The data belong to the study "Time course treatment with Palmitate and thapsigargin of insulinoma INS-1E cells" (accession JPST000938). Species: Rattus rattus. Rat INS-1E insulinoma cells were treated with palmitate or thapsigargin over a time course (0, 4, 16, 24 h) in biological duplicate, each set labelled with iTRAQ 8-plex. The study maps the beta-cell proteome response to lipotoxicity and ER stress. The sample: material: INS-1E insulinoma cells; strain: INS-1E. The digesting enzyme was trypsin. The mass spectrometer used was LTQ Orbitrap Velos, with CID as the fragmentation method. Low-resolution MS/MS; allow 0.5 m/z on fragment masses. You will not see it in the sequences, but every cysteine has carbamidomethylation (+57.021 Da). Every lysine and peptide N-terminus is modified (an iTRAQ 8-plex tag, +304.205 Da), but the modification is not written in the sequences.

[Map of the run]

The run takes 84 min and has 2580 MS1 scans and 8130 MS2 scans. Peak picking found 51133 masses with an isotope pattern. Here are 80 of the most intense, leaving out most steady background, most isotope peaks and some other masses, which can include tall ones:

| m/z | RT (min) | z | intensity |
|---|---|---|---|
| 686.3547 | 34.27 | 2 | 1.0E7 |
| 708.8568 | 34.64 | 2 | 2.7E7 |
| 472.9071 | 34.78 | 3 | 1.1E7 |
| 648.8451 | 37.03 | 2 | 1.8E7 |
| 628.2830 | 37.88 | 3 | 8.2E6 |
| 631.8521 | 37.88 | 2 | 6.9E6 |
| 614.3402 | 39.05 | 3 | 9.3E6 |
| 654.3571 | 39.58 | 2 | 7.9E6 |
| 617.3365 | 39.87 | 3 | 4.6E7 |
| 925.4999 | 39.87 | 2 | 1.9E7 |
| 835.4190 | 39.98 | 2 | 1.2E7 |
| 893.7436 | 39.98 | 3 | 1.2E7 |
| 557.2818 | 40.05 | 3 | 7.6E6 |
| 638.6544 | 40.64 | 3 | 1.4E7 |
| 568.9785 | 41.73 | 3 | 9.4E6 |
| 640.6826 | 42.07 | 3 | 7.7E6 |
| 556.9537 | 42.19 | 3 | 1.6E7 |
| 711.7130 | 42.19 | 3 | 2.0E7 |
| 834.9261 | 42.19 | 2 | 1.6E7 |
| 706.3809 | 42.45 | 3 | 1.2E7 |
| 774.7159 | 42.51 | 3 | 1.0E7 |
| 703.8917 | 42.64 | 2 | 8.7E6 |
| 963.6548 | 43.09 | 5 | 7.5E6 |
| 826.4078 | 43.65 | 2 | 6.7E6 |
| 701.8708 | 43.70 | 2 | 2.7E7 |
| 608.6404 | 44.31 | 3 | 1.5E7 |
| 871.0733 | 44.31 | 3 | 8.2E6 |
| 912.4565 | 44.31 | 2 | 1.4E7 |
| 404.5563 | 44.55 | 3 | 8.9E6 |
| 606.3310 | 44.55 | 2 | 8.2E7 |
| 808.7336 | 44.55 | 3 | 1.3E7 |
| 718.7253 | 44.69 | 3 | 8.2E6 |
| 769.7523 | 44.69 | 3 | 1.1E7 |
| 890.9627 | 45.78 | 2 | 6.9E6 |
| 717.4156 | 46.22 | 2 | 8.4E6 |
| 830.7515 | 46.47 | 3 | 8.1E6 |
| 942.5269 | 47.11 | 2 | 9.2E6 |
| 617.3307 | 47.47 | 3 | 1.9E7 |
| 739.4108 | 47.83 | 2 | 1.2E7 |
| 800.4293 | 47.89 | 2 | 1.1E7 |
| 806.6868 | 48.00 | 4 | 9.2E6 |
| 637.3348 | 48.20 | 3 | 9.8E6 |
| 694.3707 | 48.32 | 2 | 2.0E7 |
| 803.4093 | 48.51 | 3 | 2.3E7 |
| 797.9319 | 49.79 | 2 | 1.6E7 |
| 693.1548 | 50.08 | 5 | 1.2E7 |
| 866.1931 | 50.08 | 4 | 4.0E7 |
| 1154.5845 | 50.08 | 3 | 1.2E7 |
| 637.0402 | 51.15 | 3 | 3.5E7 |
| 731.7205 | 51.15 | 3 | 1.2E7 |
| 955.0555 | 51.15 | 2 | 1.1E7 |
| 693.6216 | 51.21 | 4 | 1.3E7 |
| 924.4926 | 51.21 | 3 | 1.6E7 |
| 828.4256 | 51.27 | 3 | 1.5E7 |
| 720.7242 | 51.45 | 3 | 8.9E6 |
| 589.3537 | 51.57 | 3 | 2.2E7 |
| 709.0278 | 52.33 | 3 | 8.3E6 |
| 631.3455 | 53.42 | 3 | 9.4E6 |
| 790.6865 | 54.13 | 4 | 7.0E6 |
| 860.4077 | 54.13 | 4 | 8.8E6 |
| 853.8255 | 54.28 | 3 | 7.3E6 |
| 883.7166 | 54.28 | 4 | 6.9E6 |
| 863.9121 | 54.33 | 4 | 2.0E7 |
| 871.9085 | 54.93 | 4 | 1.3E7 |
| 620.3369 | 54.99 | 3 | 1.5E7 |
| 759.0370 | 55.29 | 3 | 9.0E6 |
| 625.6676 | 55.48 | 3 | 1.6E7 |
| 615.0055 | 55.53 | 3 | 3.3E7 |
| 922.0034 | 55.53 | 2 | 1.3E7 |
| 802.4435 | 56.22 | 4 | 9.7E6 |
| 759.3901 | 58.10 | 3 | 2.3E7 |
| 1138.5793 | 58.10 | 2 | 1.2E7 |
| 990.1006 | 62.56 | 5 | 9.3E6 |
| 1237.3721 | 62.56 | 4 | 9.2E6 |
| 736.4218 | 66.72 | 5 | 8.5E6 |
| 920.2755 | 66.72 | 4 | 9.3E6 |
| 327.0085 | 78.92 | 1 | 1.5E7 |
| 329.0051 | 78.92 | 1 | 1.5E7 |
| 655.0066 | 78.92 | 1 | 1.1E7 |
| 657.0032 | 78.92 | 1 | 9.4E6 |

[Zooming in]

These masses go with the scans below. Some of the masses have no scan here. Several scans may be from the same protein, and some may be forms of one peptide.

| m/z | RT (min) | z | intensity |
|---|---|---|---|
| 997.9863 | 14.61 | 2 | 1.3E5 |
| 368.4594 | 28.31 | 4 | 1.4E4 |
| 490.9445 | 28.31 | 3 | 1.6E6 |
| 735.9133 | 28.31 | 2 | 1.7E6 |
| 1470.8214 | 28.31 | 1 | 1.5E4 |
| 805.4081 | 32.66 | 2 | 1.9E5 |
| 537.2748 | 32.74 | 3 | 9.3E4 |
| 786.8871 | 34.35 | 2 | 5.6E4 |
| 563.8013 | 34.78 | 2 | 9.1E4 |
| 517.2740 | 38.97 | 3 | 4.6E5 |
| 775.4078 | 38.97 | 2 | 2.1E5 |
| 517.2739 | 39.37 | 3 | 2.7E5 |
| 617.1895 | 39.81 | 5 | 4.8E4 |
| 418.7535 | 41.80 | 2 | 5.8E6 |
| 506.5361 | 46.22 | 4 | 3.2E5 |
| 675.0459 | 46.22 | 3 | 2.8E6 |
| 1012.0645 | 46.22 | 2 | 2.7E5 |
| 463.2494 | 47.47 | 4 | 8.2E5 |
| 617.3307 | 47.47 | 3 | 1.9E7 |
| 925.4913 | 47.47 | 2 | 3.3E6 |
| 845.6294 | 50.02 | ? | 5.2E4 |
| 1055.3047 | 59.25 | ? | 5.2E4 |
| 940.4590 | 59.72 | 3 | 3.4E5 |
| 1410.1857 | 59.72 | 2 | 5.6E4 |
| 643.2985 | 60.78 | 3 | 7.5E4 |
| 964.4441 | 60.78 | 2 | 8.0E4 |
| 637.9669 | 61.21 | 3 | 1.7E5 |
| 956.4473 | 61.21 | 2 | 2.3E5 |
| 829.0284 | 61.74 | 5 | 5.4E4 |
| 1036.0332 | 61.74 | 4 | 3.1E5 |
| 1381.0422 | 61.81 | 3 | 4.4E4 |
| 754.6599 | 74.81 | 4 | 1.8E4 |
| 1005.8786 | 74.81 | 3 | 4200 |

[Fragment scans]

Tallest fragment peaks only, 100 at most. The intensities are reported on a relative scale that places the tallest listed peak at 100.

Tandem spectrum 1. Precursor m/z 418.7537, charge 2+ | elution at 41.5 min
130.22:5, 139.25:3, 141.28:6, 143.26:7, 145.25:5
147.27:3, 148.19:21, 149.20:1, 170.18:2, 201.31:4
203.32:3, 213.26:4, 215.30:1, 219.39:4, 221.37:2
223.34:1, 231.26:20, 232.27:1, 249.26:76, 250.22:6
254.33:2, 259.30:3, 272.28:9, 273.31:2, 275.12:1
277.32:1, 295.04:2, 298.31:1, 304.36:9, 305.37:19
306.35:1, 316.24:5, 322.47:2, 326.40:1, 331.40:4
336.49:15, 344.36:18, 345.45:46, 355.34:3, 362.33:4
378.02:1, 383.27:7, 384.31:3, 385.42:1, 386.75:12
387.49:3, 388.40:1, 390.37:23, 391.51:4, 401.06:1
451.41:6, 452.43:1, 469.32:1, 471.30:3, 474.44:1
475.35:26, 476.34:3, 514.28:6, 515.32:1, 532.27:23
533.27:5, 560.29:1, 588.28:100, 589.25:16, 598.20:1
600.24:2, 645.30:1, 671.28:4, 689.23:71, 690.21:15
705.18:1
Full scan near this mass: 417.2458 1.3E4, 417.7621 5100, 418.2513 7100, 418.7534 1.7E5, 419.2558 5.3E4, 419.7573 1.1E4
Rank 1: no reliable match

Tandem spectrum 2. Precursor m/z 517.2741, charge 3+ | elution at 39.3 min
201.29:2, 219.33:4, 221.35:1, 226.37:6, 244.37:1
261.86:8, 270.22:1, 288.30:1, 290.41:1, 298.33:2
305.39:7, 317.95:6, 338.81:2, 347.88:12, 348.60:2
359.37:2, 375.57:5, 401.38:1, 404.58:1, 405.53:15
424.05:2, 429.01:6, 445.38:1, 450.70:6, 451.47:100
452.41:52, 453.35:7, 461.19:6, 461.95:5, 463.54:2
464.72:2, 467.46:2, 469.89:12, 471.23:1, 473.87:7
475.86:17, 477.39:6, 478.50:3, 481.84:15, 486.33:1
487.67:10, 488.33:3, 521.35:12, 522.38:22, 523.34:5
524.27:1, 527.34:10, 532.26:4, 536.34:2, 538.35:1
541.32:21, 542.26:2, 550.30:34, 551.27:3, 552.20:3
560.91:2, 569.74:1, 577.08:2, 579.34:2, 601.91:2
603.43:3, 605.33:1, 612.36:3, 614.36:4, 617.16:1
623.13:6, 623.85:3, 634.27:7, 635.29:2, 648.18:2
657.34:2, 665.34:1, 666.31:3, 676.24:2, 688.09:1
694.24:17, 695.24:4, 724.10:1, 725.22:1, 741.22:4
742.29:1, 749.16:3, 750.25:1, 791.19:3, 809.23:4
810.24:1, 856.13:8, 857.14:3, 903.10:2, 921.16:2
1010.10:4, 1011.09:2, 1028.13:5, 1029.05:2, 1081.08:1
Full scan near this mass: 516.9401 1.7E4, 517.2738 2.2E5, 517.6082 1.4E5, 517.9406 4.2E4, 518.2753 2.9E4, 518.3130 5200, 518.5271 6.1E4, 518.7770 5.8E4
Rank 1: YCLDDQK
How sure: near certain, 98%
Source protein: MDM2 binding protein (Mtbp, A0A8I5Y8Y0, Rattus norvegicus)
Annotation: 451.47 y1, 694.24 y3, 347.88 y3++, 809.23 y4, 405.53 y4++, 741.22 b3, 856.13 b4, 550.30 b6++, 676.24 y3-H2O, 541.32 b6-H2O++, 695.24 y3 13C, 742.29 b3 13C, 810.24 y4 13C, 857.14 b4 13C

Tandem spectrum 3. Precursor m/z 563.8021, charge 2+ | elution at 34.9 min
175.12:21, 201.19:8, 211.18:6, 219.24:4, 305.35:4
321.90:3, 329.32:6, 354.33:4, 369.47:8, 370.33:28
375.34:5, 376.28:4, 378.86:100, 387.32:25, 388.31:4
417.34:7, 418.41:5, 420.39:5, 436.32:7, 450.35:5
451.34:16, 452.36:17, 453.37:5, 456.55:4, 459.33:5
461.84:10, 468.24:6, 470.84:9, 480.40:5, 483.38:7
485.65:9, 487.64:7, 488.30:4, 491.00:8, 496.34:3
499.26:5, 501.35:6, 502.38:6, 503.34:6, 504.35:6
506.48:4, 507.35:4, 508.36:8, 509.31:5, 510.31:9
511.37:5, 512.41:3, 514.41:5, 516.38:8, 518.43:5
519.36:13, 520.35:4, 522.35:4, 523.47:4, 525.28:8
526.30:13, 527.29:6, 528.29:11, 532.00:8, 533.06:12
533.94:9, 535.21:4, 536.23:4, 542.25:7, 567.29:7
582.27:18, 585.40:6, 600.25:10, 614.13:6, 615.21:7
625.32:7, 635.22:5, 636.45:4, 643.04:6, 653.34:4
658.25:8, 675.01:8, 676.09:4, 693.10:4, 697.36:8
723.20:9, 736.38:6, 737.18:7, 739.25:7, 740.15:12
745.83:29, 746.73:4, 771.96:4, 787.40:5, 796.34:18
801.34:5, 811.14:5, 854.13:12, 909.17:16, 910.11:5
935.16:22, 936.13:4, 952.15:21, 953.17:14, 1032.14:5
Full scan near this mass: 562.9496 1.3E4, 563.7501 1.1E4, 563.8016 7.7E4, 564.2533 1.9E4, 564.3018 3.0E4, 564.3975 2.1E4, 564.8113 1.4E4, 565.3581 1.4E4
Rank 1: no confident match

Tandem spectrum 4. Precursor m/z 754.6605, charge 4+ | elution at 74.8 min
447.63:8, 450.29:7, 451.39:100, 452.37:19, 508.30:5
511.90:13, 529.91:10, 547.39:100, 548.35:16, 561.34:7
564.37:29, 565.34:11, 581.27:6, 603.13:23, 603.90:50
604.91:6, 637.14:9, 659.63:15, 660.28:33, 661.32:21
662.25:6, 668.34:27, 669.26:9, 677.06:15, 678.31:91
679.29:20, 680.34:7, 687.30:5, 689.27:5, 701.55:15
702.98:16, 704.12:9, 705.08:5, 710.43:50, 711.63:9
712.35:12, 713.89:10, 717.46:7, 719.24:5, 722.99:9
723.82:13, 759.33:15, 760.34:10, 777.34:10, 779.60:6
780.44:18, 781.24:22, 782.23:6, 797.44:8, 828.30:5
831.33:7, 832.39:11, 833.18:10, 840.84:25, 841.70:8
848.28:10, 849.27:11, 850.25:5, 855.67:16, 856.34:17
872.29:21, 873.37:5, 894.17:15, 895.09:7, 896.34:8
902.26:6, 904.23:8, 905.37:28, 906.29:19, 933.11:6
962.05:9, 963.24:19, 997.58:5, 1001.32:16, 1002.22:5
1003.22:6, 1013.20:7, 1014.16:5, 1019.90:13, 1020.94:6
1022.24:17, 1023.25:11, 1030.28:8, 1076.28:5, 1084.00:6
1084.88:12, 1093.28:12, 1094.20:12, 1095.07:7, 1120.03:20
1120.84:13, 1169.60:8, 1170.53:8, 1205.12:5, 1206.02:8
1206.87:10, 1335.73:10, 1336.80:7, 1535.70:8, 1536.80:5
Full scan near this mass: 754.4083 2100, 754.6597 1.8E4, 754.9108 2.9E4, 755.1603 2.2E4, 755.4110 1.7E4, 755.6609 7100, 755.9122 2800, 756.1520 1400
Rank 1: M[Oxidation]ESILQALESIQM[Oxidation]DLEAVNIK
How sure: near certain, 99%
Source protein: Testis-specific Y-encoded-like protein 2 (Tspyl2, A0A096MJ32, Rattus norvegicus)
Annotation: 451.39 y1, 564.37 y2, 678.31 y3, 777.34 y4, 677.06 y9++, 797.44 y11++, 840.84 y12++, 905.37 y13++, 962.05 y14++, 997.58 y15++, 581.27 b2, 668.34 b3, 781.24 b4, 1335.73 b9, 1535.70 b11, 1019.90 b15++, 1084.88 b16++, 1120.03 b17++, 1169.60 b18++, 660.28 y3-H2O, 702.98 b10-H2O++, 547.39 b7++ or y2-NH3, 565.34 y2 13C, 669.26 b3 13C, 679.29 y3 13C, 782.23 b4 13C, 1336.80 b9 13C, 1536.80 b11 13C

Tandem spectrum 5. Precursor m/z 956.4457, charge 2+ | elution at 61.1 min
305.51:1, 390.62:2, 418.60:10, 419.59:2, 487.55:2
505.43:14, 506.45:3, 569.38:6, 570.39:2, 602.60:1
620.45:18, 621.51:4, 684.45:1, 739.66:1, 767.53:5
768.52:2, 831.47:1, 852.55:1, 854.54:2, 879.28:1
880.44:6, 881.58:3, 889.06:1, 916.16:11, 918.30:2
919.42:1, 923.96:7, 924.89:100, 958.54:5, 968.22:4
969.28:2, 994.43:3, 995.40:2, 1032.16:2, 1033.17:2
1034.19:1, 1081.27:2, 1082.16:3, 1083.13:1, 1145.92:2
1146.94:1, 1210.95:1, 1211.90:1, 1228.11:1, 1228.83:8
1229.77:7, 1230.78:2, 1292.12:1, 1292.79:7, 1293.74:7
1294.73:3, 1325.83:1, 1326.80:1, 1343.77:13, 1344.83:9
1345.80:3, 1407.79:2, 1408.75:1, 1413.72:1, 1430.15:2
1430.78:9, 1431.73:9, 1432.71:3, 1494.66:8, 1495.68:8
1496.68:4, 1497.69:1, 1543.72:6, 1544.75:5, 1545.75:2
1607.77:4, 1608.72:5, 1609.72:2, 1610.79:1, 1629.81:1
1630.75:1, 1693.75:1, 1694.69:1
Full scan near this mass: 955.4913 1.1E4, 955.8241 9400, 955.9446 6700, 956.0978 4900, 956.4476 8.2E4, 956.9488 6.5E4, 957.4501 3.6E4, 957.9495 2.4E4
Rank 1: ISDFLNSFDM[Oxidation]SCR
How sure: near certain, 99%
Source protein: Protein BRICK1 (Brk1, A6IBT1, Rattus norvegicus)
Annotation: 569.38 y4, 918.30 y7, 1292.79 y10, 1494.66 y12, 418.60 b1, 505.43 b2, 620.45 b3, 767.53 b4, 880.44 b5, 1228.83 b8, 1343.77 b9, 419.59 b1 13C, 506.45 b2 13C, 570.39 y4 13C, 621.51 b3 13C, 768.52 b4 13C, 881.58 b5 13C, 919.42 y7 13C, 1229.77 b8 13C, 1293.74 y10 13C, 1344.83 b9 13C, 1495.68 y12 13C

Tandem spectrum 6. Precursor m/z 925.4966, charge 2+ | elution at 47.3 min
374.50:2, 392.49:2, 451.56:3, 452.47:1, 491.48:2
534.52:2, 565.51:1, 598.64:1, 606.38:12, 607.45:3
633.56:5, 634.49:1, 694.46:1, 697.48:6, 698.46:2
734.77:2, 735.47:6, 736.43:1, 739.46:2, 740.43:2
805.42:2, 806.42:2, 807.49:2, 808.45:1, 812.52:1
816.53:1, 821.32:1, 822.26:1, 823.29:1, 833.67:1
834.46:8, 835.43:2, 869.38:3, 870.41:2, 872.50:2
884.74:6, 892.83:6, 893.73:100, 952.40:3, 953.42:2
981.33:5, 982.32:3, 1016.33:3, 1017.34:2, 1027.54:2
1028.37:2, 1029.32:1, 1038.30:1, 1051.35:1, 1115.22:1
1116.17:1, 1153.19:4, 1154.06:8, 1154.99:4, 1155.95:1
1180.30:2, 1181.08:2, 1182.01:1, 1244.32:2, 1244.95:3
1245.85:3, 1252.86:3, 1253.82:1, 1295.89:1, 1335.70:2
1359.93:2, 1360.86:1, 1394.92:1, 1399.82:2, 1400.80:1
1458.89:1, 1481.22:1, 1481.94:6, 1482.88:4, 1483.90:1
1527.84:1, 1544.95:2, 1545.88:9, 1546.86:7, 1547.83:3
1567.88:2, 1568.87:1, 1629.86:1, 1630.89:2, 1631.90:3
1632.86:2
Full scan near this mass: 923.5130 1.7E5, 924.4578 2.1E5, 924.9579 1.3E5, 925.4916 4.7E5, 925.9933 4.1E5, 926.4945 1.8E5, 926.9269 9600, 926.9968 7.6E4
Rank 1: SVDEVFGDVM[Oxidation]K
How sure: near certain, 99%
Source protein: UMP-CMP kinase (Cmpk1, Q4KM73, Rattus norvegicus)
Annotation: 451.56 y1, 697.48 y3, 869.38 y5, 606.38 b3, 735.47 b4, 834.46 b5, 1252.86 b9, 452.47 y1 13C, 607.45 b3 13C, 698.46 y3 13C, 736.43 b4 13C, 835.43 b5 13C, 870.41 y5 13C, 1253.82 b9 13C

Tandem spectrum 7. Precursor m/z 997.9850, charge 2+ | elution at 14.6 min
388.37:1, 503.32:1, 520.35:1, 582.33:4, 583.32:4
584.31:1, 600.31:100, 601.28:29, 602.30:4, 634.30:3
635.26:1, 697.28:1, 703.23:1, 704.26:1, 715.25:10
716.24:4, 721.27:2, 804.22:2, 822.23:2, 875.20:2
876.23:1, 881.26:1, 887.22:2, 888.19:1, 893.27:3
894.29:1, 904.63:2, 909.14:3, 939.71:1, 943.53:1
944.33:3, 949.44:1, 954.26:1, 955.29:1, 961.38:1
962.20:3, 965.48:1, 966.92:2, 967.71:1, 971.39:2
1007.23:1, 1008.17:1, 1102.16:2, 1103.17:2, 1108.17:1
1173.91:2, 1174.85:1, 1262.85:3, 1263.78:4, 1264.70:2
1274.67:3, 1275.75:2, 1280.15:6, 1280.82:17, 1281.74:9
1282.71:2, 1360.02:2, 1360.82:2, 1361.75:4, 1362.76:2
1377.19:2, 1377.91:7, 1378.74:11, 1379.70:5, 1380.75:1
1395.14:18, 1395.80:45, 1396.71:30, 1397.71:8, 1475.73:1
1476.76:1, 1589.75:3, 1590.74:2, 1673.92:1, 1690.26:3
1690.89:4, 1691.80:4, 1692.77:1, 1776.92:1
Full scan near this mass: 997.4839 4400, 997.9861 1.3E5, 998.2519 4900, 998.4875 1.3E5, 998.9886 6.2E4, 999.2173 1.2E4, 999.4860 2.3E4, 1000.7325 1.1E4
Rank 1: TNNSTANTGDDPSLQR
How sure: near certain, 99%
Source protein: BAR/IMD domain-containing adapter protein 2-like 1 (Baiap2l1, Q3KR97, Rattus norvegicus)
Annotation: 600.31 y5, 715.25 y6, 887.22 y8, 1274.67 y12, 1361.75 y13, 1589.75 y15, 634.30 b3, 822.23 b5, 893.27 b6, 1280.82 b10, 1395.80 b11, 582.33 y5-H2O, 1378.74 b11-NH3, 601.28 y5 13C, 635.26 b3 13C, 716.24 y6 13C, 888.19 y8 13C, 894.29 b6 13C, 1275.75 y12 13C, 1281.74 b10 13C, 1362.76 y13 13C, 1379.70 b11-NH3 13C, 1396.71 b11 13C, 1590.74 y15 13C

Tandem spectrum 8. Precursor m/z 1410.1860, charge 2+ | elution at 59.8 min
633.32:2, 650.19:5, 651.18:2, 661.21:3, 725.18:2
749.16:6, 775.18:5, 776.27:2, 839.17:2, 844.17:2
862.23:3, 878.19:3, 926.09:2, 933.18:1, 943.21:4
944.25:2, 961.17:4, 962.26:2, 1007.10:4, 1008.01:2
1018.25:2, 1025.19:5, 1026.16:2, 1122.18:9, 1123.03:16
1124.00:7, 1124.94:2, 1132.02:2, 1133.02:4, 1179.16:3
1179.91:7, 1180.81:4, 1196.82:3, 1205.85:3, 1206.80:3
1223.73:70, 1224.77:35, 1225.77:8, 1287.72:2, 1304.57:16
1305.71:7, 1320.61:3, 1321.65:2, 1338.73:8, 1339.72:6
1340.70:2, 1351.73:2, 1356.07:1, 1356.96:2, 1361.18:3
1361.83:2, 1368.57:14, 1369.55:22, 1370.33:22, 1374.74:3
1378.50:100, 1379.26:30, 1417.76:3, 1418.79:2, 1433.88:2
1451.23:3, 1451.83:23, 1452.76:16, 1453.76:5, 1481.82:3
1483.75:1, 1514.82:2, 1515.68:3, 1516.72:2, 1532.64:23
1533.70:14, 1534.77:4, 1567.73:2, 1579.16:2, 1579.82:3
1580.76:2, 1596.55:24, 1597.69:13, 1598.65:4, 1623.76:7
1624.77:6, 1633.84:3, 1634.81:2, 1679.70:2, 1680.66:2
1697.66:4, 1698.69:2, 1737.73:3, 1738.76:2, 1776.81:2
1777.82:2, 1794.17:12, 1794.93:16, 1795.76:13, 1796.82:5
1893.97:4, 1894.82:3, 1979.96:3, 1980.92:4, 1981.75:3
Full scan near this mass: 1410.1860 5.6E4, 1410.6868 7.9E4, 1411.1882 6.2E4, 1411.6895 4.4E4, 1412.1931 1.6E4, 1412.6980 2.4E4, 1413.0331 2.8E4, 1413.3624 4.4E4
Rank 1: M[Oxidation]CINSVGNGDIDTPFEVSQFLR
How sure: near certain, 99%
Source protein: Translin-associated protein X (Tsnax, Q9JHB5, Rattus norvegicus)
Annotation: 1223.73 y10, 1338.73 y11, 1451.83 y12, 1623.76 y14, 1893.97 y17, 1196.82 b8, 1368.57 b10, 1481.82 b11, 1596.55 b12, 1697.66 b13, 633.32 y5-NH3, 1206.80 y10-NH3, 1320.61 y11-H2O, 1579.82 b12-NH3, 1679.70 b13-H2O, 1794.93 y16 or b14, 1224.77 y10 13C, 1339.72 y11 13C, 1452.76 y12 13C, 1580.76 b12-NH3 13C, 1597.69 b12 13C, 1624.77 y14 13C, 1680.66 b13-H2O 13C, 1698.69 b13 13C, 1894.82 y17 13C

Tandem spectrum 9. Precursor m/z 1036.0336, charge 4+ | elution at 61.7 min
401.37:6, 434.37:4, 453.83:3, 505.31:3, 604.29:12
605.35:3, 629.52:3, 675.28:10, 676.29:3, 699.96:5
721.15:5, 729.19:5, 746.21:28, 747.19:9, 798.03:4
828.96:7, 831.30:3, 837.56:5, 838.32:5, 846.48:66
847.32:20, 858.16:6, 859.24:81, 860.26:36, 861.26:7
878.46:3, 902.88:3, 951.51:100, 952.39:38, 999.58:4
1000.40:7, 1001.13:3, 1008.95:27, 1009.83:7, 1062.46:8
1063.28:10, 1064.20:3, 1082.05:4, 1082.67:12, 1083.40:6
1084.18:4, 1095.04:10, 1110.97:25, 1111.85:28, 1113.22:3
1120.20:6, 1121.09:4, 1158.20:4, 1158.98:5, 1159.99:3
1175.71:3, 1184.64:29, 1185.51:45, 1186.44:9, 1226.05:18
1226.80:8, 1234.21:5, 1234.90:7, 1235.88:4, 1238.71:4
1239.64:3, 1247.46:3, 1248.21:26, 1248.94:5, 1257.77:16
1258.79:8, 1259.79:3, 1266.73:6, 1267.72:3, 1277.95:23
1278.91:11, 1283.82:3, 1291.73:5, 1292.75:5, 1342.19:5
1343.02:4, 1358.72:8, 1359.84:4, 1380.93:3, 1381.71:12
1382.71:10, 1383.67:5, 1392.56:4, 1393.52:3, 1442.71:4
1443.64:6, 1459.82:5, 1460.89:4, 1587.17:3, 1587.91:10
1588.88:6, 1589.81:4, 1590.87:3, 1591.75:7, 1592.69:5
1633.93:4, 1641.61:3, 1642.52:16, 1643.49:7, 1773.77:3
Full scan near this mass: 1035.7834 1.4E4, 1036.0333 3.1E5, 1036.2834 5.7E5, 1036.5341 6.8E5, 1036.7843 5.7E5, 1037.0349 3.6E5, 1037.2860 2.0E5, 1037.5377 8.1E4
Rank 1: EAVAALPSDVTTQSVM[Oxidation]GFDPLPPVDTIYSYVRPER
How sure: near certain, 99%
Source protein: Ribosome quality control complex subunit TCF25 (Tcf25, A0A8I6ASZ5, Rattus norvegicus)
Annotation: 846.48 y14++, 951.51 y16++, 1008.95 y17++, 1082.67 y18++, 1110.97 y19++, 1184.64 y20++, 1234.21 y21++, 1277.95 y22++, 1095.04 y29+++, 434.37 b1, 505.31 b2, 604.29 b3, 675.28 b4, 746.21 b5, 859.24 b6, 1257.77 b10, 1358.72 b11, 1459.82 b12, 1587.91 b13, 1773.77 b15, 1063.28 b18++, 1226.05 b21++, 1381.71 y11-NH3, 605.35 b3 13C, 676.29 b4 13C, 747.19 b5 13C, 860.26 b6 13C, 1258.79 b10 13C, 1359.84 b11 13C, 1382.71 y11-NH3 13C, 1460.89 b12 13C, 1588.88 b13 13C

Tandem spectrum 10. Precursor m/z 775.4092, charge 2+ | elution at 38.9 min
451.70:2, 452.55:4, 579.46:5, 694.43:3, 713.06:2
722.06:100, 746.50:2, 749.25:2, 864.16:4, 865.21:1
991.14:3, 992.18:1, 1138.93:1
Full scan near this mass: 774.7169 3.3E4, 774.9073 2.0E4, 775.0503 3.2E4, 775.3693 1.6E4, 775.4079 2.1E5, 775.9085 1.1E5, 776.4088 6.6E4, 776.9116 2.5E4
Rank 1: YCLDDQK
How sure: very likely, 90%
Source protein: MDM2 binding protein (Mtbp, A0A8I5Y8Y0, Rattus norvegicus)
Annotation: 579.46 y2, 694.43 y3

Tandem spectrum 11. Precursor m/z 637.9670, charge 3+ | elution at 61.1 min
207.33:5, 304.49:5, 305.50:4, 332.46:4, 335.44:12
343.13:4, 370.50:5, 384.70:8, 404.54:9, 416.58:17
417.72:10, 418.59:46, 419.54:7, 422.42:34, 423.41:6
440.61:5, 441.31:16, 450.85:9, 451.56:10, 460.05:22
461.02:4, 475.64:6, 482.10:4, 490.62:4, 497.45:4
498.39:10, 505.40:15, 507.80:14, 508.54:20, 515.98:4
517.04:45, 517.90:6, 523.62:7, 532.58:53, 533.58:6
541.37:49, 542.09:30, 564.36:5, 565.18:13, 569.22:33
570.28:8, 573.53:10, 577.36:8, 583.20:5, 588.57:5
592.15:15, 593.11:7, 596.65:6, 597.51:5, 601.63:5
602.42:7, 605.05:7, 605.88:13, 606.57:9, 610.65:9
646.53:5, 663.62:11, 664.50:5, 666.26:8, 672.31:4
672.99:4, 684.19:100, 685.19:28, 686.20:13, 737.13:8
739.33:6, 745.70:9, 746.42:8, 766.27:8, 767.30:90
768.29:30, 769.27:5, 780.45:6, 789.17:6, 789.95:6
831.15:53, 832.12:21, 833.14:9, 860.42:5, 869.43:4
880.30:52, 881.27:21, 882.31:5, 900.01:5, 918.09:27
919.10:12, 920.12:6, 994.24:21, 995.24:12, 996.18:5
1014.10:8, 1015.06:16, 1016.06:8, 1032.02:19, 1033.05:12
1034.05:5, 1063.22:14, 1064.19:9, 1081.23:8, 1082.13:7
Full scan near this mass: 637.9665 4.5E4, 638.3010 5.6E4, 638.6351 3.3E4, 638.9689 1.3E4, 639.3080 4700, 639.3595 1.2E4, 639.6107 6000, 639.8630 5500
Same neutral mass as scan 5, in a different charge state and at about the same time. The peaks in common include scan 5's b2, b4, b5, y4 and y7.
Rank 1: ISDFLNSFDM[Oxidation]SCR
How sure: near certain, 99%
Source protein: Protein BRICK1 (Brk1, A6IBT1, Rattus norvegicus)
Annotation: 569.22 y4, 684.19 y5, 831.15 y6, 416.58 y6++, 918.09 y7, 460.05 y7++, 517.04 y8++, 573.53 y9++, 505.40 b2, 767.30 b4, 880.30 b5, 994.24 b6, 541.37 b7++, 745.70 b10++, 605.88 b8-H2O++, 592.15 a3, 570.28 y4 13C, 685.19 y5 13C, 768.29 b4 13C, 832.12 y6 13C, 881.27 b5 13C, 919.10 y7 13C, 995.24 b6 13C

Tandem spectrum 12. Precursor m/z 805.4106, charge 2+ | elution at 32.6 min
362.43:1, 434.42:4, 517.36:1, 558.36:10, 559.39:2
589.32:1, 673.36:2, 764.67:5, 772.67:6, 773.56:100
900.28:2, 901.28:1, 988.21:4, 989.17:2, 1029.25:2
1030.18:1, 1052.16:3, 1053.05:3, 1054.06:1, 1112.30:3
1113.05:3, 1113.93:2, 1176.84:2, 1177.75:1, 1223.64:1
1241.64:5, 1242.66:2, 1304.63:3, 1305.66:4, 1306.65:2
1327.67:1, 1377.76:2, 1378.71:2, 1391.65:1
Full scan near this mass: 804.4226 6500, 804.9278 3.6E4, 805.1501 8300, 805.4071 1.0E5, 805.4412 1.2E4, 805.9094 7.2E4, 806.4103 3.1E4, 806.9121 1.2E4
Rank 1: EM[Oxidation]EQVDAAVAAR
How sure: very likely, 90%
Source protein: Small G protein signaling modulator 2 (Sgsm2, A0A0U1RS33, Rattus norvegicus)
Annotation: 558.36 y6, 772.67 y8, 434.42 b1, 559.39 y6 13C

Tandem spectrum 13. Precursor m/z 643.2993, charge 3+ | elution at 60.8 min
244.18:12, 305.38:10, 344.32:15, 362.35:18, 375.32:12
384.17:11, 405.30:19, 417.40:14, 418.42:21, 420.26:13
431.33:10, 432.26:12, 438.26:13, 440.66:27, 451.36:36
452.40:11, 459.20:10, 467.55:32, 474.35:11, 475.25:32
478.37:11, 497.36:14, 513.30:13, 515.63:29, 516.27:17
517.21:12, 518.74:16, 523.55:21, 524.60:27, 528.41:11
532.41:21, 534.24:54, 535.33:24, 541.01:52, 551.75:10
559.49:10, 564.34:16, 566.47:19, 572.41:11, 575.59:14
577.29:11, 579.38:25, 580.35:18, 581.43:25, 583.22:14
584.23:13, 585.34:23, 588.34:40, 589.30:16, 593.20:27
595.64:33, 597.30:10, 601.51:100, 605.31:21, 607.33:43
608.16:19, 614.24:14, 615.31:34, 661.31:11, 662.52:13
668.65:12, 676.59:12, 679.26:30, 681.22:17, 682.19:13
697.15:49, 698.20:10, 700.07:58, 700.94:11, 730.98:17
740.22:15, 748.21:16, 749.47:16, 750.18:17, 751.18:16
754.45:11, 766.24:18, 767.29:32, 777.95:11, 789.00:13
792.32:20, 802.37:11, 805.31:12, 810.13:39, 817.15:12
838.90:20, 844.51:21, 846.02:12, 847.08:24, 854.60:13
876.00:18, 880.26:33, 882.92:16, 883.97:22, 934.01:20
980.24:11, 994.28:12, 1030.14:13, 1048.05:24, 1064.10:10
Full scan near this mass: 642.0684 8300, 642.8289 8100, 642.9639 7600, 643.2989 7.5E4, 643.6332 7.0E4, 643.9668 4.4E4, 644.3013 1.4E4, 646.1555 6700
Against scan 11, the neutral mass is about 16.00 Da heavier. Shared peaks include that scan's b4, b5, b6 and b7++. Moved by the same mass, divided by the ion's charge: that scan's y5 to 700.07, y6 to 847.08, y7 to 934.01, y7++ to 467.55, y8++ to 524.60.
Rank 1: ISDFLNSFDM[Dioxidation]SCR
How sure: very likely, 85%
Source protein: Protein BRICK1 (Brk1, A6IBT1, Rattus norvegicus)
Annotation: 700.07 y5, 847.08 y6, 934.01 y7, 467.55 y7++, 1048.05 y8, 524.60 y8++, 767.29 b4, 880.26 b5, 994.28 b6, 541.01 b7++, 615.31 b8++, 700.94 y5 13C

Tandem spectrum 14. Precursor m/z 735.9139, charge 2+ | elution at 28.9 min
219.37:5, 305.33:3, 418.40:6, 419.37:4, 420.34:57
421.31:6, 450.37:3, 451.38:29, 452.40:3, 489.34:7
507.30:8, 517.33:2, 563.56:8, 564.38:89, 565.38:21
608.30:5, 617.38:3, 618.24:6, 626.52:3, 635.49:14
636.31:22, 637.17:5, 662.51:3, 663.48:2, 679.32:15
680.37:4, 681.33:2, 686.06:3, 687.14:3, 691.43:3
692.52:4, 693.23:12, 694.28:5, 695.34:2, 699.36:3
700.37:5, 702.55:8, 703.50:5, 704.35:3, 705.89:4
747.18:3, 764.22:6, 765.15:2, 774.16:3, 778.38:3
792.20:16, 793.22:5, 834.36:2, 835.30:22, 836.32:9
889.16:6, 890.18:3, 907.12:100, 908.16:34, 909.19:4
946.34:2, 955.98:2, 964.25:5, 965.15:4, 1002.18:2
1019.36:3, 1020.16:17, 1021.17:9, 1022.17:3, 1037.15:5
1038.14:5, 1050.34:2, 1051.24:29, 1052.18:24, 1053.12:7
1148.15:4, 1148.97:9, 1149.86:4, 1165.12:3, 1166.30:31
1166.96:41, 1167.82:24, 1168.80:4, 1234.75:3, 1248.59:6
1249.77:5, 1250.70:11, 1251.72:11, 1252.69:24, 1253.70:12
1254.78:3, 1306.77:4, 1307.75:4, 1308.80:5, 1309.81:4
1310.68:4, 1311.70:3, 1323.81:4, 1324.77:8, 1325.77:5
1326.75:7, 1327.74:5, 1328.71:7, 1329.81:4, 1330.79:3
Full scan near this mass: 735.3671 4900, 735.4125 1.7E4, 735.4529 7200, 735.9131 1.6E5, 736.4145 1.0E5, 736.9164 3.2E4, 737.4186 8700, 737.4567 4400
Rank 1: DSEGVDIK
How sure: near certain, 99%
Source protein: Erythrocyte membrane protein band 4.1-like 2 (Epb41l2, A0A0G2K162, Rattus norvegicus)
Annotation: 451.38 y1, 564.38 y2, 679.32 y3, 778.38 y4, 835.30 y5, 1051.24 y7, 420.34 b1, 507.30 b2, 636.31 b3, 693.23 b4, 792.20 b5, 907.12 b6, 618.24 b3-H2O, 608.30 a3, 421.31 b1 13C, 452.40 y1 13C, 565.38 y2 13C, 637.17 b3 13C, 680.37 y3 13C, 694.28 b4 13C, 793.22 b5 13C, 836.32 y5 13C, 908.16 b6 13C, 1052.18 y7 13C

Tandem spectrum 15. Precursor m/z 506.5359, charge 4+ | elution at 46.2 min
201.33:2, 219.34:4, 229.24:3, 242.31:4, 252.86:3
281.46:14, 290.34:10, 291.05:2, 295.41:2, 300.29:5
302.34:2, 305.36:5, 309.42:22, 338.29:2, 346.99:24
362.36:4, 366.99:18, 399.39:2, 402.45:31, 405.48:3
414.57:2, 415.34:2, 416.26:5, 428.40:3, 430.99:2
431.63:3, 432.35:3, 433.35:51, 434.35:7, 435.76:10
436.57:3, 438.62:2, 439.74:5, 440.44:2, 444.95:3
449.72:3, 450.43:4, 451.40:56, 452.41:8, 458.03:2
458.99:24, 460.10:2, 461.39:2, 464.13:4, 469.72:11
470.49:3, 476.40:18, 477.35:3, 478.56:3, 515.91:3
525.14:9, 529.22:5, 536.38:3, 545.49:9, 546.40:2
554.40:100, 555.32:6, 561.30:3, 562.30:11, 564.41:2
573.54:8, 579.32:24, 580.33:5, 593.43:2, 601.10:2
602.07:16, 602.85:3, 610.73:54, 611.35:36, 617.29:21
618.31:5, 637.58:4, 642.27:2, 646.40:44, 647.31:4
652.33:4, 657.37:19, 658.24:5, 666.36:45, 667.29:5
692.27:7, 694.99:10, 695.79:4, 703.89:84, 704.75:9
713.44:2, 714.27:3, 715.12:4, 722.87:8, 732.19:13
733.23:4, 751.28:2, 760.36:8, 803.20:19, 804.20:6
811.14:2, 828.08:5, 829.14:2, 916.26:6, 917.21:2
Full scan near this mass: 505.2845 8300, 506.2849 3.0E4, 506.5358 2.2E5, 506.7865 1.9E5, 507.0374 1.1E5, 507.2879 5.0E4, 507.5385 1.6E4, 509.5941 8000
Rank 1: GAAIDALNDGELQK
How sure: near certain, 99%
Source protein: Hsc70-interacting protein (St13, P50503, Rattus norvegicus)
Annotation: 451.40 y1, 579.32 y2, 290.34 y2++, 346.99 y3++, 554.40 y7++, 610.73 y8++, 646.40 y9++, 703.89 y10++, 433.35 b2, 617.29 b4, 732.19 b5, 803.20 b6, 458.99 b7++, 573.54 b9++, 666.36 b11++, 562.30 y2-NH3, 694.99 y10-H2O++, 657.37 b11-H2O++, 476.40 a3, 602.07 b10++ or y8-H2O++, 434.35 b2 13C, 452.41 y1 13C, 580.33 y2 13C, 618.31 b4 13C, 733.23 b5 13C, 804.20 b6 13C

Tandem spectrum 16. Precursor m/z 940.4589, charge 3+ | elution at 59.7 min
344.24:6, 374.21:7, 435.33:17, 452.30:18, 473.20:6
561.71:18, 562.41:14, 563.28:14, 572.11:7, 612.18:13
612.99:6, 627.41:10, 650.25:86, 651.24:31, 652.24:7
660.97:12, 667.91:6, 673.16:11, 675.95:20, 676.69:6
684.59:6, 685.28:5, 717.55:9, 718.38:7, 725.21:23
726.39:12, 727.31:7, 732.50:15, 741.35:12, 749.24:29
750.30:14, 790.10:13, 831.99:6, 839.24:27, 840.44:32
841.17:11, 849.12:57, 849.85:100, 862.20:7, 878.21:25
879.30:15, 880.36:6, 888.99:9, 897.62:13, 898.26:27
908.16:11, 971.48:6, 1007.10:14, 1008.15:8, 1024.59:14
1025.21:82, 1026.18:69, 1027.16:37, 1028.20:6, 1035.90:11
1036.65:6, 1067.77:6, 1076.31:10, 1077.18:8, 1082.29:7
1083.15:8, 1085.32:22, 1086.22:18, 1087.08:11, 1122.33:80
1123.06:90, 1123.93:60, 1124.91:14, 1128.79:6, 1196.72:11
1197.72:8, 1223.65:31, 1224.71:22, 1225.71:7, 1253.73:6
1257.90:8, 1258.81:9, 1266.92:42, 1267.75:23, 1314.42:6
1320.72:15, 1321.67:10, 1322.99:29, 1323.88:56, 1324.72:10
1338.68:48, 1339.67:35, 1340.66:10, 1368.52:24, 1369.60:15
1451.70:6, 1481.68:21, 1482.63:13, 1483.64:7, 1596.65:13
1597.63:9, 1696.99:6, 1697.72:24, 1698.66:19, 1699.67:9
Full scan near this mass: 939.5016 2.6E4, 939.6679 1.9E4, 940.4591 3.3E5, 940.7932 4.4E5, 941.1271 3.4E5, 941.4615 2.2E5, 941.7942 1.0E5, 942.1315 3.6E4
The same neutral mass as scan 8, in a different charge state and at about the same time. The peaks in common include that scan's b10, b11, b12, b13, y10, y11 and y12.
Rank 1: M[Oxidation]CINSVGNGDIDTPFEVSQFLR
How sure: near certain, 99%
Source protein: Translin-associated protein X (Tsnax, Q9JHB5, Rattus norvegicus)
Annotation: 435.33 y3, 563.28 y4, 650.25 y5, 749.24 y6, 878.21 y7, 1122.33 y9, 561.71 y9++, 1223.65 y10, 1338.68 y11, 1451.70 y12, 452.30 b1, 612.18 b2, 725.21 b3, 839.24 b4, 1082.29 b7, 1368.52 b10, 1481.68 b11, 741.35 b11++, 1596.65 b12, 1697.72 b13, 849.85 b13++, 971.48 b15++, 1035.90 b16++, 1085.32 b17++, 1128.79 b18++, 1266.92 b20++, 1322.99 b21++, 840.44 b13-H2O++, 1076.31 b17-H2O++, 888.99 b14-H2O++ or y16-H2O++, 897.62 b14++ or y16++, 1025.21 y8 or b6, 612.99 b2 13C, 651.24 y5 13C, 750.30 y6 13C, 879.30 y7 13C, 1224.71 y10 13C, 1339.67 y11 13C, 1369.60 b10 13C, 1482.63 b11 13C, 1597.63 b12 13C, 1698.66 b13 13C

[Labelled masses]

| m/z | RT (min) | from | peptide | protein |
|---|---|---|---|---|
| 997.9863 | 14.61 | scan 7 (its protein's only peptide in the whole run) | TNNSTANTGDDPSLQR | Baiap2l1 (rests on one peptide) |
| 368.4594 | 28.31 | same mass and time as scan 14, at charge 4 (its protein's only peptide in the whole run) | DSEGVDIK | Epb41l2 (rests on one peptide) |
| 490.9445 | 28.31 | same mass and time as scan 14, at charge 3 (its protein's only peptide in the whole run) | DSEGVDIK | Epb41l2 (rests on one peptide) |
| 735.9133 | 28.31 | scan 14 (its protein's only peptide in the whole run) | DSEGVDIK | Epb41l2 (rests on one peptide) |
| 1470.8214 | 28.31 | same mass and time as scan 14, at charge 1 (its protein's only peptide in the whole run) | DSEGVDIK | Epb41l2 (rests on one peptide) |
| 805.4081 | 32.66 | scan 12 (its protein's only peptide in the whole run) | EM[Oxidation]EQVDAAVAAR | Sgsm2 (rests on one peptide) |
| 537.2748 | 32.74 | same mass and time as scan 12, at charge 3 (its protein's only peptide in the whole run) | EM[Oxidation]EQVDAAVAAR | Sgsm2 (rests on one peptide) |
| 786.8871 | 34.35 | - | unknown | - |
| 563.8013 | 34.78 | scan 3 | unknown | - |
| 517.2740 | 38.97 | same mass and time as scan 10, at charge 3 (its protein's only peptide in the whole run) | YCLDDQK | Mtbp (rests on one peptide) |
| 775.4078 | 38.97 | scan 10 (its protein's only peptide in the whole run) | YCLDDQK | Mtbp (rests on one peptide) |
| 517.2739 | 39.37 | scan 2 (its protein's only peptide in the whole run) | YCLDDQK | Mtbp (rests on one peptide) |
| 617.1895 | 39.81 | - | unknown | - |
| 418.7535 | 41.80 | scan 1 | unknown | - |
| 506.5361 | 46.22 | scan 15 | GAAIDALNDGELQK | St13 |
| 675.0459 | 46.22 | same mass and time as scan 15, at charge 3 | GAAIDALNDGELQK | St13 |
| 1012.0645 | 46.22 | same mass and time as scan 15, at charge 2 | GAAIDALNDGELQK | St13 |
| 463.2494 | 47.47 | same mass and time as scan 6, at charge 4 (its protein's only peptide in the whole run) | SVDEVFGDVM[Oxidation]K | Cmpk1 (rests on one peptide) |
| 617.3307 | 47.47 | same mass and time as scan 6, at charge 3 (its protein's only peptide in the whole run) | SVDEVFGDVM[Oxidation]K | Cmpk1 (rests on one peptide) |
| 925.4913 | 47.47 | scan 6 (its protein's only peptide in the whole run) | SVDEVFGDVM[Oxidation]K | Cmpk1 (rests on one peptide) |
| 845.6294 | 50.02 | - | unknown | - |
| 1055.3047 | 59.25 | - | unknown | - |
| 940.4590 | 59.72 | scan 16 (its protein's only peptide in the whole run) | M[Oxidation]CINSVGNGDIDTPFEVSQFLR | Tsnax (rests on one peptide) |
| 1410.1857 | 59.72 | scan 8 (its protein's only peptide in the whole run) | M[Oxidation]CINSVGNGDIDTPFEVSQFLR | Tsnax (rests on one peptide) |
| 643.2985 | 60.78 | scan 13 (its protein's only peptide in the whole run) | ISDFLNSFDM[Dioxidation]SCR | Brk1 (rests on one peptide) |
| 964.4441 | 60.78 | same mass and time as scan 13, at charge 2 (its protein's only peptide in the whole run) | ISDFLNSFDM[Dioxidation]SCR | Brk1 (rests on one peptide) |
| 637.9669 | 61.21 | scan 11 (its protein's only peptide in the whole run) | ISDFLNSFDM[Oxidation]SCR | Brk1 (rests on one peptide) |
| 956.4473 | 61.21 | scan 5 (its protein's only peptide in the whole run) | ISDFLNSFDM[Oxidation]SCR | Brk1 (rests on one peptide) |
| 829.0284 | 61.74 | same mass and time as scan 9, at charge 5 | EAVAALPSDVTTQSVM[Oxidation]GFDPLPPVDTIYSYVRPER | Tcf25 |
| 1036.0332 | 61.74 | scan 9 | EAVAALPSDVTTQSVM[Oxidation]GFDPLPPVDTIYSYVRPER | Tcf25 |
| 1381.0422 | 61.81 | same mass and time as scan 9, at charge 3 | EAVAALPSDVTTQSVM[Oxidation]GFDPLPPVDTIYSYVRPER | Tcf25 |
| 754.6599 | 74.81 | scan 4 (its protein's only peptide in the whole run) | M[Oxidation]ESILQALESIQM[Oxidation]DLEAVNIK | Tspyl2 (rests on one peptide) |
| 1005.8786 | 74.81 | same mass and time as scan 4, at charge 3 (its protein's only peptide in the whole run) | M[Oxidation]ESILQALESIQM[Oxidation]DLEAVNIK | Tspyl2 (rests on one peptide) |